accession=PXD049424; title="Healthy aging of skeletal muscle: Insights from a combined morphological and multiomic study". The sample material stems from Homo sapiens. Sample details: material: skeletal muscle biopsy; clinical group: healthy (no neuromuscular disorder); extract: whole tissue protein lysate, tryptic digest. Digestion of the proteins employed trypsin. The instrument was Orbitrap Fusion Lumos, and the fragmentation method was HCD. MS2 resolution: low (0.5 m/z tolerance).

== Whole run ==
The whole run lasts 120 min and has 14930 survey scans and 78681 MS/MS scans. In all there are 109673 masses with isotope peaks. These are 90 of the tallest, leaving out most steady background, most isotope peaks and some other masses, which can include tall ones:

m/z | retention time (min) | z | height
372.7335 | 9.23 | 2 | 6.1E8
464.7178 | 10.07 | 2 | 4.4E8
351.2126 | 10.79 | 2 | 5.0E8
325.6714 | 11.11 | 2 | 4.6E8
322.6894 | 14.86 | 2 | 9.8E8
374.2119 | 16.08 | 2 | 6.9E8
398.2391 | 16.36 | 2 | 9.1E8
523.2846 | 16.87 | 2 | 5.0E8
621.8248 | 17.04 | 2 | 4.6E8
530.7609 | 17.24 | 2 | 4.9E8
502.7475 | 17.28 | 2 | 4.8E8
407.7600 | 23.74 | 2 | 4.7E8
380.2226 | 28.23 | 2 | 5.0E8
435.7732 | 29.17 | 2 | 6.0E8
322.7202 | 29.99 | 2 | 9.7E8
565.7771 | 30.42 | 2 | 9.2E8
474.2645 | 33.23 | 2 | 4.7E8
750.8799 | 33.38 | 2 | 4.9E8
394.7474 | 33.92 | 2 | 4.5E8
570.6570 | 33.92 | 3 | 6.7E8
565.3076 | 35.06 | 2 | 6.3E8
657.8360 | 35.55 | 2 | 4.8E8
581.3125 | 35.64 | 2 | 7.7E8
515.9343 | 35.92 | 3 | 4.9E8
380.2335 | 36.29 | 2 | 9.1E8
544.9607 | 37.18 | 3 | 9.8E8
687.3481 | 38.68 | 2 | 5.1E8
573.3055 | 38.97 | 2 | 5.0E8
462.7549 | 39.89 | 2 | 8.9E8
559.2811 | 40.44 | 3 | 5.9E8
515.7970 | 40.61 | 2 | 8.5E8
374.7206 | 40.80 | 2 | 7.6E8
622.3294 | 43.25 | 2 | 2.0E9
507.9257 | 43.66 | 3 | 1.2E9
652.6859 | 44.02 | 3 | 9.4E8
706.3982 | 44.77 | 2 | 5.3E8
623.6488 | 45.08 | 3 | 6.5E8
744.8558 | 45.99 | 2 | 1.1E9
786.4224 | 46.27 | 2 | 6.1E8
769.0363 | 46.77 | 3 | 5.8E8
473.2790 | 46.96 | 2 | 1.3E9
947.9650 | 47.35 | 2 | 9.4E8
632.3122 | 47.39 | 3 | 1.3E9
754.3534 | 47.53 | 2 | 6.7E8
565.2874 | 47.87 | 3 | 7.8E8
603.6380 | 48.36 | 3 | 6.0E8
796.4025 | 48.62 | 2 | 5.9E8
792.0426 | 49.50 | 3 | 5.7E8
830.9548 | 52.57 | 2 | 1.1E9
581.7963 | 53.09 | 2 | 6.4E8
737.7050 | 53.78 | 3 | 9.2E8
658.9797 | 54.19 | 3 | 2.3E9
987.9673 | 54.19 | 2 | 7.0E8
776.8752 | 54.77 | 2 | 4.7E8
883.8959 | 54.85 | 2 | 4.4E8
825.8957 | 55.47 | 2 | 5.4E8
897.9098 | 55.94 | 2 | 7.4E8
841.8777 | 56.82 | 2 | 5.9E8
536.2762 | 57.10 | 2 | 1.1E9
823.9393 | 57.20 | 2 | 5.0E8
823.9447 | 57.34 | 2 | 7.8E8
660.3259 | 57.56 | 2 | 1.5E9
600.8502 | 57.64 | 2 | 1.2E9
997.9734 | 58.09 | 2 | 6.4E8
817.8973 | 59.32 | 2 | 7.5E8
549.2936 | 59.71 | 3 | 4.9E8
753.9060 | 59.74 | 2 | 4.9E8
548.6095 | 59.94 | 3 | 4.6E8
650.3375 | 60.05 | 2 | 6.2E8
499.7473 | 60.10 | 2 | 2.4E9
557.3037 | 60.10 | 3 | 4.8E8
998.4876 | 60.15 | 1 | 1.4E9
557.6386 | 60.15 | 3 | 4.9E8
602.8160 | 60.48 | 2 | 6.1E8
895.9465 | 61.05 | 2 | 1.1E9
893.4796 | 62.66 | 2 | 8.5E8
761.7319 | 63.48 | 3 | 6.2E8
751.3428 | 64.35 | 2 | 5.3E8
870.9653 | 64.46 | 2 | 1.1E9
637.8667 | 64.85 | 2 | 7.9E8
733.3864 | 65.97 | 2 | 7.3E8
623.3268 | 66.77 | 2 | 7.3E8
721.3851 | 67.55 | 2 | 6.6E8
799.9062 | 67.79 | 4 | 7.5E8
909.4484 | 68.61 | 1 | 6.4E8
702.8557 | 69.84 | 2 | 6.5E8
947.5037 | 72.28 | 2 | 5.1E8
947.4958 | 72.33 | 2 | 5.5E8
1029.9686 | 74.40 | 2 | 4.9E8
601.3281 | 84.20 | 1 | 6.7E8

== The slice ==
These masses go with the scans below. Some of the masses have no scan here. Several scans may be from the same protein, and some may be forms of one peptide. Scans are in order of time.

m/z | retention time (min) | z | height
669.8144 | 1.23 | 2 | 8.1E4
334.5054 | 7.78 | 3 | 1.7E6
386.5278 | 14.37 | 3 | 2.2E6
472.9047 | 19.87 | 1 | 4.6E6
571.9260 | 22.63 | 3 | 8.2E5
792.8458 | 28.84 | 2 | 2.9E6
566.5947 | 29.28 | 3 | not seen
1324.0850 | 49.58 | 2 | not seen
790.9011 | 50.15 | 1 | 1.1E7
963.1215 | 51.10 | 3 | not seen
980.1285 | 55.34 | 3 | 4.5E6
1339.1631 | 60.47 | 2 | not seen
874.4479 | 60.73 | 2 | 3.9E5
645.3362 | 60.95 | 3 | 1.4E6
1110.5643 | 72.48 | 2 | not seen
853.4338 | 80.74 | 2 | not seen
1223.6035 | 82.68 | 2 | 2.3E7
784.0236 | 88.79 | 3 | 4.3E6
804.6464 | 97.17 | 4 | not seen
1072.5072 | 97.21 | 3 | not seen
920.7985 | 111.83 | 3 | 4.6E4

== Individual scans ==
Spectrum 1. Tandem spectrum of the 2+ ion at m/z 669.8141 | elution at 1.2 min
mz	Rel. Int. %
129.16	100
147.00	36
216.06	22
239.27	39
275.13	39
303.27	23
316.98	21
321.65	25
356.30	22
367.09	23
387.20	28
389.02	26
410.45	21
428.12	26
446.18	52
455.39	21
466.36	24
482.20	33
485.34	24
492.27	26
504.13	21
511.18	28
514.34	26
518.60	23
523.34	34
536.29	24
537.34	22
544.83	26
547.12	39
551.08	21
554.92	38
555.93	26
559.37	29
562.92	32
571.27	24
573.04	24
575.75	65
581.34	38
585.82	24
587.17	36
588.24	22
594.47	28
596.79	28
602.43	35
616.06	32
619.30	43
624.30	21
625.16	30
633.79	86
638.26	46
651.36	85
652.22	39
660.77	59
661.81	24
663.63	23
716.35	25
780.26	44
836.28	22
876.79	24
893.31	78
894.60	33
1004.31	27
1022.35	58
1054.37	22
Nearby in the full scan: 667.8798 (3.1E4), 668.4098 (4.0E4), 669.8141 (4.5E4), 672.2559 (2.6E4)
Sequences that fit:
1) TSKELEDM[+15.9949]NQK, 0.99
Interpreted peaks:
* 147.00 = y1
* 275.13 = y2
* 316.98 = b3
* 389.02 = y3
* 428.12 = b4-H2O
* 446.18 = b4
* 536.29 = y4
* 559.37 = b5
* 575.75 = y9 2+
* 596.79 = b10 2+
* 619.30 = y10 2+
* 651.36 = y5
* 652.22 = y5 isotope
* 660.77 = precursor-H2O 2+
* 780.26 = y6
* 893.31 = y7
* 1022.35 = y8

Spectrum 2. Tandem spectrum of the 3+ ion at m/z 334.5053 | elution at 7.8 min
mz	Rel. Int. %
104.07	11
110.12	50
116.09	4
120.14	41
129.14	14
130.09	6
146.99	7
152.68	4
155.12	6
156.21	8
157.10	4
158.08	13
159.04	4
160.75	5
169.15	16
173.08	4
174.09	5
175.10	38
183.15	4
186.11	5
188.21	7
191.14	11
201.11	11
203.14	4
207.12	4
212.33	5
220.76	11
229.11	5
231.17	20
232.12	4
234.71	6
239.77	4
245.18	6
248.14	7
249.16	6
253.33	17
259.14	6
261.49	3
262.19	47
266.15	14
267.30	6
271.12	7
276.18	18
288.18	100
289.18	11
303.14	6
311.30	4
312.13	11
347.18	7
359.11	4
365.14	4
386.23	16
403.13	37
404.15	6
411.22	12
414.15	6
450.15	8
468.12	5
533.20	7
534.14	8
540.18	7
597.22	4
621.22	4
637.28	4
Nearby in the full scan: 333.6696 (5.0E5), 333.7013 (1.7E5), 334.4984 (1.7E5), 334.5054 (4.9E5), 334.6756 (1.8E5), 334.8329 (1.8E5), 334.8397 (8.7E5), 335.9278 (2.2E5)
Sequences that fit:
1) HKVCMDLR, 0.99
Interpreted peaks:
* 104.07 = imm M
* 110.12 = imm H
* 158.08 = y1-NH3
* 175.10 = y1
* 248.14 = b2-H2O
* 266.15 = b2
* 288.18 = y2
* 347.18 = b3-H2O
* 365.14 = b3
* 386.23 = y3-NH3
* 403.13 = y3
* 404.15 = y3 isotope
* 414.15 = b7 2+
* 468.12 = b4
* 637.28 = y5

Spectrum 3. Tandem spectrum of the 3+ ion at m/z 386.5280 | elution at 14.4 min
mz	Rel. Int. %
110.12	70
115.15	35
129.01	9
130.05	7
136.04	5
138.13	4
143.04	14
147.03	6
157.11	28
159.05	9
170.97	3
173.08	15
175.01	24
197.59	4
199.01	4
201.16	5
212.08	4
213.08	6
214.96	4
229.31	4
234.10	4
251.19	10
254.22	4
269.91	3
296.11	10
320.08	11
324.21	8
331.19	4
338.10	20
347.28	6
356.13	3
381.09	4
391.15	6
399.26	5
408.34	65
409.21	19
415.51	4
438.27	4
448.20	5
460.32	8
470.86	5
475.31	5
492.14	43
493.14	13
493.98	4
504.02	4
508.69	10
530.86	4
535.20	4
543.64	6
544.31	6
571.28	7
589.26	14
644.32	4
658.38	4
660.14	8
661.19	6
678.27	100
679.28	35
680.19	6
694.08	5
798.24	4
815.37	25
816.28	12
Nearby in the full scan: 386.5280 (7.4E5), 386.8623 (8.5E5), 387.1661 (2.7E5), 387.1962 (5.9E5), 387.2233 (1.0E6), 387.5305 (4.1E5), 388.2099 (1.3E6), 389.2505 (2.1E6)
Sequences that fit:
1) AASLHWTSER, 0.99
Interpreted peaks:
* 110.12 = imm H
* 115.15 = a2
* 143.04 = b2
* 157.11 = y1-H2O
* 159.05 = imm W
* 175.01 = y1
* 212.08 = b3-H2O
* 391.15 = y3
* 408.34 = y6 2+
* 492.14 = y4 or b9 2+
* 508.69 = y8 2+
* 678.27 = y5
* 679.28 = y5 isotope
* 815.37 = y6
* 816.28 = y6 isotope

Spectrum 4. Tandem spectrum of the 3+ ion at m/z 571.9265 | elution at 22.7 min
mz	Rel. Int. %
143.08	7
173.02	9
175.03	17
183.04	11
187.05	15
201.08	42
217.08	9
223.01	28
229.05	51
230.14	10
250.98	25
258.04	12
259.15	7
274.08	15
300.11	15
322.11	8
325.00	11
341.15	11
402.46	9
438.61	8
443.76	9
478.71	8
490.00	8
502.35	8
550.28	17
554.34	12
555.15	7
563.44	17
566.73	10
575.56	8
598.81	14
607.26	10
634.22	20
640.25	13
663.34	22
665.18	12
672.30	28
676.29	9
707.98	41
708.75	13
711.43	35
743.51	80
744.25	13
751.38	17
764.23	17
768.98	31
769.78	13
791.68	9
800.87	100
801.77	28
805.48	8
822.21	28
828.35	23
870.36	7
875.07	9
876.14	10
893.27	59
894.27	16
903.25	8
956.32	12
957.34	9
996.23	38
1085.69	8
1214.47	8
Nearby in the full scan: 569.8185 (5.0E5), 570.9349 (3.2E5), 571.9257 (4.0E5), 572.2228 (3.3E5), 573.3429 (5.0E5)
Sequences that fit:
1) IDAAEEEKYDM[+15.9949]EVR, 0.99
Interpreted peaks:
* 175.03 = y1
* 201.08 = a2
* 229.05 = b2
* 274.08 = y2
* 300.11 = b3
* 443.76 = b8 2+
* 478.71 = y7 2+
* 550.28 = y4
* 598.81 = y9-H2O 2+
* 663.34 = y10-H2O 2+
* 665.18 = y5
* 672.30 = y10 2+
* 707.98 = y11 2+
* 743.51 = y12 2+
* 800.87 = y13 2+
* 828.35 = y6
* 956.32 = y7
* 957.34 = y7 isotope
* 1214.47 = y9

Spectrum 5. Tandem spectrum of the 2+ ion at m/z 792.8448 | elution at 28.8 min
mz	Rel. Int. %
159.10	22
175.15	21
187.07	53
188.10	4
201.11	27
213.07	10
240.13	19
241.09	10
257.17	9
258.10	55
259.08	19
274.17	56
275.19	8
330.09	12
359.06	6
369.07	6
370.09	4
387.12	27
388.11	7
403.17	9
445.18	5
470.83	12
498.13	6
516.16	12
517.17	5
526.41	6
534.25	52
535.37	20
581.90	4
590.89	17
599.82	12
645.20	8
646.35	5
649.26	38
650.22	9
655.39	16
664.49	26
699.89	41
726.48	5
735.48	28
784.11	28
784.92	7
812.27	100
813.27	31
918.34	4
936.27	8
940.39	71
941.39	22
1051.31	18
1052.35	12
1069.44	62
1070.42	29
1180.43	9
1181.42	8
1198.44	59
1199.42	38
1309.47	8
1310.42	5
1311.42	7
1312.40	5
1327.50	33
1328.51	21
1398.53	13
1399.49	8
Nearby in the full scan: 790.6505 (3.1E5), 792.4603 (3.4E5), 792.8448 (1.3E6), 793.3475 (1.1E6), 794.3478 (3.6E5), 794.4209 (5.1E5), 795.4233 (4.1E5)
Sequences that fit:
1) DAAEEEKYDMEVR, 0.99
Interpreted peaks:
* 159.10 = a2
* 175.15 = y1
* 187.07 = b2
* 240.13 = b3-H2O
* 257.17 = y2-NH3
* 258.10 = b3
* 274.17 = y2
* 359.06 = a4
* 369.07 = b4-H2O
* 387.12 = b4
* 388.11 = b4 isotope
* 403.17 = y3
* 470.83 = y7 2+
* 498.13 = b5-H2O
* 516.16 = b5
* 534.25 = y4
* 590.89 = y9-H2O 2+
* 599.82 = y9 2+
* 645.20 = b6
* 649.26 = y5
* 650.22 = y5 isotope
* 655.39 = y10-H2O 2+
* 664.49 = y10 2+
* 699.89 = y11 2+
* 726.48 = y12-H2O 2+
* 735.48 = y12 2+
* 784.11 = precursor-H2O 2+
* 812.27 = y6
* 813.27 = y6 isotope
* 918.34 = b8-H2O
* 936.27 = b8
* 940.39 = y7
* 941.39 = y7 isotope
* 1051.31 = b9
* 1052.35 = b9 isotope
* 1069.44 = y8
* 1070.42 = y8 isotope
* 1180.43 = y9-H2O
* 1198.44 = y9
* 1199.42 = y9 isotope
* 1309.47 = y10-H2O
* 1310.42 = y10-H2O isotope
* 1311.42 = b11
* 1312.40 = b11 isotope
* 1327.50 = y10
* 1328.51 = y10 isotope
* 1398.53 = y11
* 1399.49 = y11 isotope

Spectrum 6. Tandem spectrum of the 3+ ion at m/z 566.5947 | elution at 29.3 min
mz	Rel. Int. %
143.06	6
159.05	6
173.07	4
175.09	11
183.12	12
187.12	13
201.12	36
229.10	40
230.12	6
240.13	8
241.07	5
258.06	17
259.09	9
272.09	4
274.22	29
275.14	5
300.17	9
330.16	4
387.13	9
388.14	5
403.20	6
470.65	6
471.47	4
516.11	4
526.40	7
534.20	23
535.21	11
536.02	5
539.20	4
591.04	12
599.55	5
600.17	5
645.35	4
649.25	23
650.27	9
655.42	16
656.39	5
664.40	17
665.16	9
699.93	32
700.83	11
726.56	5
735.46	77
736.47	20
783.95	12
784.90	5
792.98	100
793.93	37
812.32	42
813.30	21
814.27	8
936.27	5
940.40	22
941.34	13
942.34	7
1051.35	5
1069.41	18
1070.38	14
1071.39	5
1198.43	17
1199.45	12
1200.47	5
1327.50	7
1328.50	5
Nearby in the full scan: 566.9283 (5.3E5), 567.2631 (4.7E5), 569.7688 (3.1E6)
Against scan 4, this peptide measures about 16.00 Da lighter. The peaks in common include scan 4's b2, b3, y1 and y2. Moved by the same mass, divided by the ion's charge: scan 4's y4 to 534.20, y5 to 649.25, y6 to 812.32, y7 to 940.40, y7 2+ to 470.65.
Sequences that fit:
1) IDAAEEEKYDMEVR, 0.99
Interpreted peaks:
* 175.09 = y1
* 201.12 = a2
* 229.10 = b2
* 272.09 = a3
* 274.22 = y2
* 300.17 = b3
* 403.20 = y3
* 470.65 = y7 2+
* 526.40 = y8-H2O 2+
* 534.20 = y4
* 649.25 = y5
* 650.27 = y5 isotope
* 655.42 = y10-H2O 2+
* 664.40 = y10 2+
* 699.93 = y11 2+
* 735.46 = y12 2+
* 783.95 = y13-H2O 2+
* 792.98 = y13 2+
* 812.32 = y6
* 813.30 = y6 isotope
* 940.40 = y7
* 941.34 = y7 isotope
* 1069.41 = y8
* 1070.38 = y8 isotope
* 1198.43 = y9
* 1199.45 = y9 isotope
* 1327.50 = y10
* 1328.50 = y10 isotope

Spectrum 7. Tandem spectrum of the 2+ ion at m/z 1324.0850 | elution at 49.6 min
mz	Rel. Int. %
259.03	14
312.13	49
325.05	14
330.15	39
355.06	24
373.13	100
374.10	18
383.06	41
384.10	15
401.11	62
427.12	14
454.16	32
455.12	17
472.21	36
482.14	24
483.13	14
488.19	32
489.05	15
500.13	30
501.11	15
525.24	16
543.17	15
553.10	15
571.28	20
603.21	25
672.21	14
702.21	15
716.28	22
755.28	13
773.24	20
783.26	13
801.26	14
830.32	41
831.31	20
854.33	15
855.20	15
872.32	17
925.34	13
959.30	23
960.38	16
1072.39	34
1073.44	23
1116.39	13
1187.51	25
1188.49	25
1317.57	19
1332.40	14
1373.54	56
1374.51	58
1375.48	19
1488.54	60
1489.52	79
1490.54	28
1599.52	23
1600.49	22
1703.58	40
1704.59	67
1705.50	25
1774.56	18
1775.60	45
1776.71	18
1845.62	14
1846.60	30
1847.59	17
Sequences that fit:
1) EEAAVATEAASQN[+0.9840]GEDLENLDDPEK with an M+1 precursor, 0.55
2) EEAAVATEAASQNGEDLEN[+0.9840]LDDPEK with an M+1 precursor, 0.35
Interpreted peaks (best match):
* 259.03 = b2
* 312.13 = b3-H2O
* 330.15 = b3
* 355.06 = y3-H2O
* 373.13 = y3
* 374.10 = y3 isotope
* 383.06 = b4-H2O
* 384.10 = b4-H2O isotope
* 401.11 = b4
* 472.21 = a5
* 482.14 = b5-H2O
* 488.19 = y4
* 500.13 = b5
* 543.17 = a6
* 553.10 = b6-H2O
* 571.28 = b6
* 603.21 = y5
* 672.21 = b7
* 716.28 = y6
* 773.24 = a8
* 783.26 = b8-H2O
* 801.26 = b8
* 830.32 = y7
* 831.31 = y7 isotope
* 854.33 = b9-H2O
* 872.32 = b9
* 925.34 = b10-H2O
* 959.30 = y8
* 960.38 = y8 isotope
* 1072.39 = y9
* 1073.44 = y9 isotope
* 1187.51 = y10
* 1373.54 = y12
* 1374.51 = y12 isotope
* 1488.54 = y13
* 1599.52 = y14-NH3
* 1600.49 = y14-NH3 isotope
* 1703.58 = y15
* 1774.56 = y16
* 1845.62 = y17

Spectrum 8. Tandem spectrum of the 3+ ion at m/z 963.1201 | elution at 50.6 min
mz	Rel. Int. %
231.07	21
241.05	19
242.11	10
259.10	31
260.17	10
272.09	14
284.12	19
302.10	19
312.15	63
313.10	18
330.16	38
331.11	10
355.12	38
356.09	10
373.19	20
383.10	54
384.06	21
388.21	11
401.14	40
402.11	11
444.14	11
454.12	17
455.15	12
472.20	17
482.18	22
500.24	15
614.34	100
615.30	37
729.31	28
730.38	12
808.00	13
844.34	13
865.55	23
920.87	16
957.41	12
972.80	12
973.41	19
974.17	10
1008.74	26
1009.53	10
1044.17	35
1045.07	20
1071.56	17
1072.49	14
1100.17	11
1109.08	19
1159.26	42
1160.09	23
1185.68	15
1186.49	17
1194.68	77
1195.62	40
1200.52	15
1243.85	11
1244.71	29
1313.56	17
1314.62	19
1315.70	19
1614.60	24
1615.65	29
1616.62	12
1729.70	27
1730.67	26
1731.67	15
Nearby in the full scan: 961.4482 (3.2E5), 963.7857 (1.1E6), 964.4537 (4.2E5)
Sequences that fit:
1) EEAAVATEAASQN[+0.9840]GEDLENLDDPEKLK, 0.95
Interpreted peaks:
* 231.07 = a2
* 241.05 = b2-H2O
* 259.10 = b2
* 302.10 = a3
* 312.15 = b3-H2O
* 330.16 = b3
* 373.19 = a4
* 383.10 = b4-H2O
* 388.21 = y3
* 401.14 = b4
* 402.11 = b4 isotope
* 472.20 = a5 or b10 2+
* 482.18 = b5-H2O
* 500.24 = b5 or y4-NH3
* 614.34 = y5
* 615.30 = y5 isotope
* 729.31 = y6
* 808.00 = y14 2+
* 844.34 = y7 or b17 2+
* 865.55 = y15 2+
* 973.41 = y17 2+
* 1008.74 = y18 2+
* 1044.17 = y19 2+
* 1071.56 = y9
* 1072.49 = y9 isotope
* 1159.26 = y21 2+
* 1185.68 = y22-H2O 2+ or b23 2+
* 1194.68 = y22 2+
* 1200.52 = y10
* 1243.85 = y23 2+
* 1313.56 = y11
* 1314.62 = b25 2+
* 1614.60 = y14
* 1615.65 = y14 isotope
* 1729.70 = y15
* 1730.67 = y15 isotope

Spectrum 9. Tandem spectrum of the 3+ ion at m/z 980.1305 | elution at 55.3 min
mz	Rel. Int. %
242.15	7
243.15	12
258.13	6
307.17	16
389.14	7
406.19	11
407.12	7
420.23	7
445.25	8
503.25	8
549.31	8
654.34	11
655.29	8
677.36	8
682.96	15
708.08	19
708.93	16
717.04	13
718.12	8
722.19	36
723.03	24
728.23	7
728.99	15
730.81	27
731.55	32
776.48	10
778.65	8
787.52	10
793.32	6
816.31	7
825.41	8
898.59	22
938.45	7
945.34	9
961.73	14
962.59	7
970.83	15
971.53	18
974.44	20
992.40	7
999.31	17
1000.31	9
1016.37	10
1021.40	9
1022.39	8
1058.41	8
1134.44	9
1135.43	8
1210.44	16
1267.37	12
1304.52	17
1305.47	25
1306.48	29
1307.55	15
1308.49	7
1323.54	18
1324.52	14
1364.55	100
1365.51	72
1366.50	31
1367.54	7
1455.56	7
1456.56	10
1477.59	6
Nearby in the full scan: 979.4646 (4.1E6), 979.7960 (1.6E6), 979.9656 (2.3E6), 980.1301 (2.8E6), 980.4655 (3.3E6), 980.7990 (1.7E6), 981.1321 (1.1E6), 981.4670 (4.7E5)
Sequences that fit:
1) QNYLAEHC[+57.0215]PPLHIPGSMSEVQELC[+57.0215]K with an M+1 precursor, 0.98
Interpreted peaks:
* 243.15 = b2
* 307.17 = y2
* 406.19 = b3
* 420.23 = y3
* 549.31 = y4
* 677.36 = y5
* 682.96 = y12 2+
* 722.19 = b12-H2O 2+ or b12-NH3 2+
* 776.48 = y6
* 787.52 = b13 2+
* 961.73 = y17 2+
* 974.44 = y8-H2O
* 992.40 = y8
* 999.31 = b8-NH3
* 1000.31 = b8-NH3 isotope
* 1016.37 = b8
* 1210.44 = y10 or b10
* 1267.37 = y11
* 1305.47 = b11-H2O
* 1306.48 = b11-NH3
* 1307.55 = b11-NH3 isotope
* 1323.54 = b11
* 1324.52 = b11 isotope
* 1364.55 = y12
* 1365.51 = y12 isotope
* 1477.59 = y13

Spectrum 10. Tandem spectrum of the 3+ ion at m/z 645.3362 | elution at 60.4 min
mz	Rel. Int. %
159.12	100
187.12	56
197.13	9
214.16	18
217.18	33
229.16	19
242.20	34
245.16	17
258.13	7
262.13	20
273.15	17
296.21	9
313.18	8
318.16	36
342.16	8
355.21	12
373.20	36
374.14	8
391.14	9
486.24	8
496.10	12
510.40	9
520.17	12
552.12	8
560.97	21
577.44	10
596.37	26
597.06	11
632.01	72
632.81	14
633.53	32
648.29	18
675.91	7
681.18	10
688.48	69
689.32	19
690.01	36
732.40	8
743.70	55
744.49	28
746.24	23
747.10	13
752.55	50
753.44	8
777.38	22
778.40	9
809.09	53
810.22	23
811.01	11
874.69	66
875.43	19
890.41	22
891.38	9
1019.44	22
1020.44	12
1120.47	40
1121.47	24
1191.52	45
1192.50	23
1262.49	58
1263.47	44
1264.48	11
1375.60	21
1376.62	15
Sequences that fit:
1) SVMLQIAATELEKEESR, 0.99
Interpreted peaks:
* 159.12 = a2
* 187.12 = b2
* 245.16 = y2-NH3
* 262.13 = y2
* 318.16 = b3
* 391.14 = y3
* 510.40 = y8 2+
* 520.17 = y4
* 560.97 = y9 2+
* 596.37 = y10 2+
* 632.01 = y11 2+
* 648.29 = y5
* 688.48 = y12 2+
* 752.55 = y13 2+
* 777.38 = y6
* 778.40 = y6 isotope
* 809.09 = y14 2+
* 874.69 = y15 2+
* 890.41 = y7
* 891.38 = y7 isotope
* 1019.44 = y8
* 1020.44 = y8 isotope
* 1120.47 = y9
* 1121.47 = y9 isotope
* 1191.52 = y10
* 1192.50 = y10 isotope
* 1262.49 = y11
* 1263.47 = y11 isotope
* 1375.60 = y12
* 1376.62 = y12 isotope

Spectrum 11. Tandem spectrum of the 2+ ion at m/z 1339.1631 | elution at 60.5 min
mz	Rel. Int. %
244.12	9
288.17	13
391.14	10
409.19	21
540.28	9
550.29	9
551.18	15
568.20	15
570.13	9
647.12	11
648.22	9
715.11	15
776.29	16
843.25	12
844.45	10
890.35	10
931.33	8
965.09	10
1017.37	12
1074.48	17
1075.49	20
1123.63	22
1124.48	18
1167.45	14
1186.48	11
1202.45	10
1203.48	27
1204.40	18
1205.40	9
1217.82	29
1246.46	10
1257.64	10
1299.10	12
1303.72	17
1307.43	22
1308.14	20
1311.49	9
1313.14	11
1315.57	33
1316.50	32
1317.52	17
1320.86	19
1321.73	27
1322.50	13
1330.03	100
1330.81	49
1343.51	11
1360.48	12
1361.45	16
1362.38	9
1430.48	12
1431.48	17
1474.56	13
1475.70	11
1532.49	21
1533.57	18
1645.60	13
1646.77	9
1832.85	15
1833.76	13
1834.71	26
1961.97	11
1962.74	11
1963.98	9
Sequences that fit:
1) EITSHFQ[+0.9840]STLTDIQGQIEQQSER with an M+1 precursor, 0.60
2) EITSHFQSTLTDIQ[+0.9840]GQIEQQSER with an M+1 precursor, 0.10
3) EITSHFQSTLTDIQGQIEQQ[+0.9840]SER with an M+1 precursor, 0.10
4) EITSHFQSTLTDIQGQIEQ[+0.9840]QSER with an M+1 precursor, 0.05
Interpreted peaks (best match):
* 391.14 = y3
* 540.28 = a5
* 550.29 = b5-H2O
* 568.20 = b5
* 647.12 = y5
* 715.11 = b6
* 776.29 = y6
* 931.33 = b8
* 1017.37 = y8
* 1074.48 = y9
* 1123.63 = y19 2+
* 1202.45 = y10
* 1217.82 = y21 2+
* 1246.46 = b11
* 1315.57 = y11
* 1316.50 = y11 isotope
* 1330.03 = precursor-H2O 2+
* 1343.51 = b12-H2O
* 1361.45 = b12
* 1362.38 = b12 isotope
* 1430.48 = y12
* 1474.56 = b13
* 1475.70 = b13 isotope
* 1832.85 = y16
* 1833.76 = y16 isotope
* 1961.97 = y17

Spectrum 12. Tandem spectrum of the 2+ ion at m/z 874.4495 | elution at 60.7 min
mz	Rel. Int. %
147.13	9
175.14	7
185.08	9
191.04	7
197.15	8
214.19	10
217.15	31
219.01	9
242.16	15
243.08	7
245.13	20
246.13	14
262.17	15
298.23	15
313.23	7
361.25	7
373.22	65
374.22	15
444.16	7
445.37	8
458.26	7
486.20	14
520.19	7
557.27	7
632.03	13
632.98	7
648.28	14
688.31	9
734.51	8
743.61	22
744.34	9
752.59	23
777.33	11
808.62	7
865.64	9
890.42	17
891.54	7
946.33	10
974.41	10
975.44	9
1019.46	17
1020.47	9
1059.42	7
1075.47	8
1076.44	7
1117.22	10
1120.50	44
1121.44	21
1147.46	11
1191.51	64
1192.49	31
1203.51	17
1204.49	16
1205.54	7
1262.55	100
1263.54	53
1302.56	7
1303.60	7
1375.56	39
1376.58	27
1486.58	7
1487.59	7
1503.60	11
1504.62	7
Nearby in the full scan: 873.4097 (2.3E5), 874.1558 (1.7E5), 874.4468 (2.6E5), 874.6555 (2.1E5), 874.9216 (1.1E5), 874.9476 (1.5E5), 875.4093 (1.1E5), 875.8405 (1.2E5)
Compared with scan 10, this peptide measures about 186.10 Da lighter. Recurring here: that scan's y8, y9, y10, y11, y11 2+, y12, y12 2+ and y13 2+.
Sequences that fit:
1) MLQIAATELEKEESR, 0.99
Interpreted peaks:
* 175.14 = y1
* 217.15 = a2
* 245.13 = b2
* 262.17 = y2
* 373.22 = b3
* 374.22 = b3 isotope
* 458.26 = a4
* 486.20 = b4
* 520.19 = y4
* 557.27 = b5
* 632.03 = y11 2+
* 648.28 = y5
* 688.31 = y12 2+
* 752.59 = y13 2+
* 777.33 = y6
* 865.64 = precursor-H2O 2+
* 890.42 = y7
* 891.54 = y7 isotope
* 1019.46 = y8
* 1020.47 = y8 isotope
* 1120.50 = y9
* 1121.44 = y9 isotope
* 1191.51 = y10
* 1192.49 = y10 isotope
* 1262.55 = y11
* 1263.54 = y11 isotope
* 1375.56 = y12
* 1376.58 = y12 isotope
* 1503.60 = y13
* 1504.62 = y13 isotope

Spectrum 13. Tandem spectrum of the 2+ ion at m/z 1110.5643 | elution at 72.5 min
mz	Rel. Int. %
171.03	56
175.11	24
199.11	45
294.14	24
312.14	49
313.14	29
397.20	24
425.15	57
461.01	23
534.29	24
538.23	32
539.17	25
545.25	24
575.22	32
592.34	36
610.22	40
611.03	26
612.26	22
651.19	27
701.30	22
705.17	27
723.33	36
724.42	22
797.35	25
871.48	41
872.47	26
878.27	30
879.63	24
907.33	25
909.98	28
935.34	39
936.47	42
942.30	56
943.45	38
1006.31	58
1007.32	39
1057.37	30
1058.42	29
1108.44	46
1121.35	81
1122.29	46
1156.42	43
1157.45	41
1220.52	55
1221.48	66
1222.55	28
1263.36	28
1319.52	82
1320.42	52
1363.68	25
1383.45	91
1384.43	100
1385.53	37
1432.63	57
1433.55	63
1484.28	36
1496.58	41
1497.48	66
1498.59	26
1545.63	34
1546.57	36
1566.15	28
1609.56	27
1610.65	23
Sequences that fit:
1) IGQPTLLLYVDAGPETM[+15.9949]TQ[+0.9840]R, 0.55
2) IGQPTLLLYVDAGPETM[+15.9949]TQR with an M+1 precursor, 0.15
3) IGQPTLLLYVDAGP[+15.9949]ETMTQ[+0.9840]R, 0.10
Interpreted peaks (best match):
* 171.03 = b2
* 175.11 = y1
* 592.34 = b6-H2O
* 610.22 = b6
* 705.17 = b7-H2O
* 723.33 = b7
* 724.42 = b7 isotope
* 936.47 = y8
* 1221.48 = y11
* 1222.55 = y11 isotope
* 1384.43 = y12
* 1385.53 = y12 isotope
* 1497.48 = y13
* 1498.59 = y13 isotope

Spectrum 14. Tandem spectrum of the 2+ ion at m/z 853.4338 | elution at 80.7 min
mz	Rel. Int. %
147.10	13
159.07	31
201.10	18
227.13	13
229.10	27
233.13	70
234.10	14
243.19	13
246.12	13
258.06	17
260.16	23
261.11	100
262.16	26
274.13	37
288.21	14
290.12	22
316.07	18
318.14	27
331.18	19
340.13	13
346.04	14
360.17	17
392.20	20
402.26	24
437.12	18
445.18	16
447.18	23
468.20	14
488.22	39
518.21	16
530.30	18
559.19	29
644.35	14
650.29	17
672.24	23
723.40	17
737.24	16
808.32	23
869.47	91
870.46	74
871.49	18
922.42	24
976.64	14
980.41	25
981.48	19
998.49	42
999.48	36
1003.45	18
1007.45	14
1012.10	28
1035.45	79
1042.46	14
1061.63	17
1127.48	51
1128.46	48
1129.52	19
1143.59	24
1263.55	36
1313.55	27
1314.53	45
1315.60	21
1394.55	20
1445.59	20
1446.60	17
Sequences that fit:
1) LFMWEEPEIQ[+0.9840]AALK, 0.60
2) LFMWEEPEIQAALK with an M+1 precursor, 0.20
The extra dalton could be deamidation or an isotope peak.
Interpreted peaks (best match):
* 147.10 = y1
* 159.07 = imm W
* 233.13 = a2
* 243.19 = b2-H2O or y2-NH3
* 260.16 = y2
* 261.11 = b2
* 331.18 = y3
* 392.20 = b3
* 402.26 = y4
* 644.35 = y6
* 723.40 = y12 2+
* 808.32 = a6
* 870.46 = y8
* 871.49 = y8 isotope
* 999.48 = y9
* 1314.53 = y11
* 1315.60 = y11 isotope
* 1445.59 = y12

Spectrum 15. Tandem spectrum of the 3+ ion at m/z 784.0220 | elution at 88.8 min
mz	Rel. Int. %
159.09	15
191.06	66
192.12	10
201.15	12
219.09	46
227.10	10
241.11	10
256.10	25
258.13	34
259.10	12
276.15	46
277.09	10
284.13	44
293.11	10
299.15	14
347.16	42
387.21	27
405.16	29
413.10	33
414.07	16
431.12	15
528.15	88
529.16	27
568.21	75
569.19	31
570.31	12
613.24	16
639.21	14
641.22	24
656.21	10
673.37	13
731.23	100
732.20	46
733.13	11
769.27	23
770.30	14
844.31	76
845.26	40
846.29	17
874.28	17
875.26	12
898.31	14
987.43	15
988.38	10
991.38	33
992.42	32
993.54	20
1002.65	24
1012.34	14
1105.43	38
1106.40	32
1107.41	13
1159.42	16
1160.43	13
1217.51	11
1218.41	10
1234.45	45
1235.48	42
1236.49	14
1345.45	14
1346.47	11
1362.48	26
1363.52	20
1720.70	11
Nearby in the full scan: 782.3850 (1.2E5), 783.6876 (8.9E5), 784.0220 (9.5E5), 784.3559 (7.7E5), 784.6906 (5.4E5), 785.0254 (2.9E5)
Sequences that fit:
1) AFQPWEDIQEN[+0.9840]FLYYEEK, 0.75
2) AFQPWEDIQ[+0.9840]ENFLYYEEK, 0.10
Same sequence; the site is what is uncertain.
Interpreted peaks (best match):
* 159.09 = imm W
* 191.06 = a2
* 201.15 = b2-H2O
* 219.09 = b2
* 258.13 = y2-H2O
* 276.15 = y2
* 347.16 = b3
* 387.21 = y3-H2O
* 405.16 = y3
* 568.21 = y4
* 569.19 = y4 isotope
* 613.24 = b5-NH3
* 673.37 = y10-H2O 2+
* 731.23 = y5
* 732.20 = y5 isotope
* 844.31 = y6
* 845.26 = y6 isotope
* 874.28 = b7
* 875.26 = b7 isotope
* 987.43 = b8
* 988.38 = b8 isotope
* 991.38 = y7
* 1002.65 = y15 2+
* 1106.40 = y8
* 1107.41 = y8 isotope
* 1217.51 = y9-H2O
* 1218.41 = y9-H2O isotope
* 1720.70 = y13

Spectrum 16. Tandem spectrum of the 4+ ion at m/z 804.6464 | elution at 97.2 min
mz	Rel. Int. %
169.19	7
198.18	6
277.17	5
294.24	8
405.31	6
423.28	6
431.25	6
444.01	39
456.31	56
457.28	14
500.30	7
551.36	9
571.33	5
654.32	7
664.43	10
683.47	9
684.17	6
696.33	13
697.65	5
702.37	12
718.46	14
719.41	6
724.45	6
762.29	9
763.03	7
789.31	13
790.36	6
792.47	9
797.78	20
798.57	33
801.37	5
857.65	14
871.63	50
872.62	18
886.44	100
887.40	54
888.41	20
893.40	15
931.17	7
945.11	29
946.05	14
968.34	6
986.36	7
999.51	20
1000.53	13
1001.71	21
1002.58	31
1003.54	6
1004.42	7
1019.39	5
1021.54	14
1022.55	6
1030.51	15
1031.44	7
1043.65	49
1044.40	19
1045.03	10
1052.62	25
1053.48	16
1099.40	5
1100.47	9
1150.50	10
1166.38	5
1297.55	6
Sequences that fit:
1) GYLEDEHAAAHAEEAFFNTILPAFDPALR, 0.90
Interpreted peaks:
* 444.01 = y8 2+
* 456.31 = y4
* 457.28 = y4 isotope
* 500.30 = y9 2+
* 571.33 = y5
* 664.43 = y12 2+
* 718.46 = y6
* 719.41 = y6 isotope
* 762.29 = b14 2+
* 789.31 = y7
* 790.36 = y7 isotope
* 797.78 = b15 2+
* 871.63 = b16 2+
* 886.44 = y8
* 887.40 = y8 isotope
* 945.11 = b17 2+
* 968.34 = b9-H2O
* 986.36 = b9
* 999.51 = y9
* 1000.53 = y9 isotope
* 1043.65 = b19-H2O 2+
* 1052.62 = b19 2+
* 1100.47 = b20-NH3 2+ or b20-H2O 2+

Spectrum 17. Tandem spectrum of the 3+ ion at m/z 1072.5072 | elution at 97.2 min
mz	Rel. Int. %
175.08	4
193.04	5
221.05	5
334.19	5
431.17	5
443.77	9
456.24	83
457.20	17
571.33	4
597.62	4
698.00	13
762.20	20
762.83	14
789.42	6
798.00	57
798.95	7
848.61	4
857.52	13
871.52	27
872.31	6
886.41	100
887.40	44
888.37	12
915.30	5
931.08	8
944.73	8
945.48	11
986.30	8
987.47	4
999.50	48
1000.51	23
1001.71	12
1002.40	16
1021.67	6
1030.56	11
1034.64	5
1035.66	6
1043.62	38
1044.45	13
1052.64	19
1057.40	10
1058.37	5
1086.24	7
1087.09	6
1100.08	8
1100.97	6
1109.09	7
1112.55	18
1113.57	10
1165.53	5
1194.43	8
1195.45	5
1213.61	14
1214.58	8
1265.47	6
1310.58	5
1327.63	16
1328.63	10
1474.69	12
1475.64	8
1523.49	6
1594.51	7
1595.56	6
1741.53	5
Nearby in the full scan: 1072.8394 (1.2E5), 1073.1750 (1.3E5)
Same neutral mass as scan 16, in a different charge state and at about the same time. The peaks in common include that scan's b17 2+, b19 2+, y4, y5, y7, y8, y8 2+ and y9.
Sequences that fit:
1) GYLEDEHAAAHAEEAFFNTILPAFDPALR, 0.90
Interpreted peaks:
* 175.08 = y1
* 193.04 = a2
* 221.05 = b2
* 334.19 = b3
* 443.77 = y8 2+
* 456.24 = y4
* 457.20 = y4 isotope
* 571.33 = y5
* 597.62 = b11 2+
* 698.00 = b13 2+
* 762.20 = b14 2+
* 789.42 = y7
* 798.00 = b15 2+
* 871.52 = b16 2+
* 886.41 = y8
* 887.40 = y8 isotope
* 915.30 = b8
* 944.73 = b17 2+
* 986.30 = b9
* 987.47 = b9 isotope
* 999.50 = y9
* 1000.51 = y9 isotope
* 1002.40 = b18 2+ or y18-H2O 2+
* 1043.62 = b19-H2O 2+
* 1052.64 = b19 2+
* 1057.40 = b10
* 1058.37 = b10 isotope
* 1100.08 = b20-H2O 2+
* 1109.09 = b20 2+
* 1112.55 = y10
* 1113.57 = y10 isotope
* 1165.53 = b21 2+
* 1194.43 = b11
* 1195.45 = b11 isotope
* 1213.61 = y11
* 1214.58 = y11 isotope
* 1265.47 = b12
* 1327.63 = y12
* 1328.63 = y12 isotope
* 1474.69 = y13
* 1475.64 = y13 isotope
* 1523.49 = b14
* 1594.51 = b15
* 1595.56 = b15 isotope
* 1741.53 = b16

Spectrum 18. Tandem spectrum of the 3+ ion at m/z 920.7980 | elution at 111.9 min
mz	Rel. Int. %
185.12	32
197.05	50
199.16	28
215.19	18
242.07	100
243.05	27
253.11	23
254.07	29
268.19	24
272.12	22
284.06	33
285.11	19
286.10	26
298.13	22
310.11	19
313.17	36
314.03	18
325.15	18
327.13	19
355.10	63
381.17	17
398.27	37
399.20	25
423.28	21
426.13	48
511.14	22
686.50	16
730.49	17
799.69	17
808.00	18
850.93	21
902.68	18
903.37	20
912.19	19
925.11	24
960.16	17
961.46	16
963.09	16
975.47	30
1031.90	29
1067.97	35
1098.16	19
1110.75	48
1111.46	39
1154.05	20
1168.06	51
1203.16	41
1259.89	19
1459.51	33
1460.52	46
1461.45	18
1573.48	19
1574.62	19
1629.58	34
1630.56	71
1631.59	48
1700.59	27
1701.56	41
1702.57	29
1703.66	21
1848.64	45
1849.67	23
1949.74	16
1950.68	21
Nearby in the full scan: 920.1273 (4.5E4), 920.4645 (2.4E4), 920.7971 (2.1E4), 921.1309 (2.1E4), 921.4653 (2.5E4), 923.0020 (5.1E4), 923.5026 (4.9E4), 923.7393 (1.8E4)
Sequences that fit:
1) AGLLALSALTFAGLCYFNYHDVGICK, 0.90
Interpreted peaks:
* 242.07 = b3
* 327.13 = a4
* 355.10 = b4
* 426.13 = b5
* 925.11 = y16 2+
* 1067.97 = y19 2+
* 1111.46 = y20 2+
* 1168.06 = y21 2+
* 1259.89 = y23 2+

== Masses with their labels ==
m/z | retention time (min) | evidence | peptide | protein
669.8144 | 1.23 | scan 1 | TSKELEDM[+15.9949]NQK | TNNI2
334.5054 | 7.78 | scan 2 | HKVCMDLR | TNNI2
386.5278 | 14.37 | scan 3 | AASLHWTSER | SDHD
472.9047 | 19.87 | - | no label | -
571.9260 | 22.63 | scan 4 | IDAAEEEKYDM[+15.9949]EVR | TNNI2
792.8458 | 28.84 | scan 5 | DAAEEEKYDMEVR | TNNI2
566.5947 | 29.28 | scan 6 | IDAAEEEKYDMEVR | TNNI2
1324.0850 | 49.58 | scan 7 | EEAAVATEAASQN[+0.9840]GEDLENLDDPEK with an M+1 precursor (uncertain) | APOBEC2
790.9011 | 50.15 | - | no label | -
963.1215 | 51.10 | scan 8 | EEAAVATEAASQN[+0.9840]GEDLENLDDPEKLK | APOBEC2
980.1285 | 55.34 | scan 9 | QNYLAEHC[+57.0215]PPLHIPGSMSEVQELC[+57.0215]K with an M+1 precursor | TNNI2
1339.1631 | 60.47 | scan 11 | EITSHFQ[+0.9840]STLTDIQGQIEQQSER with an M+1 precursor (uncertain) | TXLNB
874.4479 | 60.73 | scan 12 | MLQIAATELEKEESR | TNNI2
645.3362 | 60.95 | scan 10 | SVMLQIAATELEKEESR | TNNI2
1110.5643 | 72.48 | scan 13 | IGQPTLLLYVDAGPETM[+15.9949]TQ[+0.9840]R (uncertain) | AK1, if the peptide is right
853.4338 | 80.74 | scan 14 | LFMWEEPEIQ[+0.9840]AALK (uncertain) | APOBEC2, if the peptide is right
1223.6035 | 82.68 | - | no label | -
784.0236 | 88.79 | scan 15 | AFQPWEDIQEN[+0.9840]FLYYEEK (site uncertain) | APOBEC2
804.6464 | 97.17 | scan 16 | GYLEDEHAAAHAEEAFFNTILPAFDPALR | APOBEC2
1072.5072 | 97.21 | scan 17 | GYLEDEHAAAHAEEAFFNTILPAFDPALR | APOBEC2
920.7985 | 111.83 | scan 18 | AGLLALSALTFAGLCYFNYHDVGICK | SDHD

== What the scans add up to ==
- Scans 1, 2, 4, 5, 6, 9, 10 and 12: 7 peptides of Troponin I, fast skeletal muscle (TNNI2, P48788). These scans cover residues 20-36, 42-66, 72-85, 89-99 and 131-138 of its 182 residues.
- Scans 3 and 18: 2 peptides of Succinate dehydrogenase [ubiquinone] cytochrome b small subunit, mitochondrial (SDHD, O14521). These scans cover residues 61-70 and 126-151 of its 159 residues.
- Scans 7, 8, 15, 16 and 17: 4 peptides of C->U-editing enzyme APOBEC-2 (APOBEC2, Q9Y235). These scans cover residues 5-31, 88-116 and 201-218 of its 224 residues. Scan 14 may belong here too.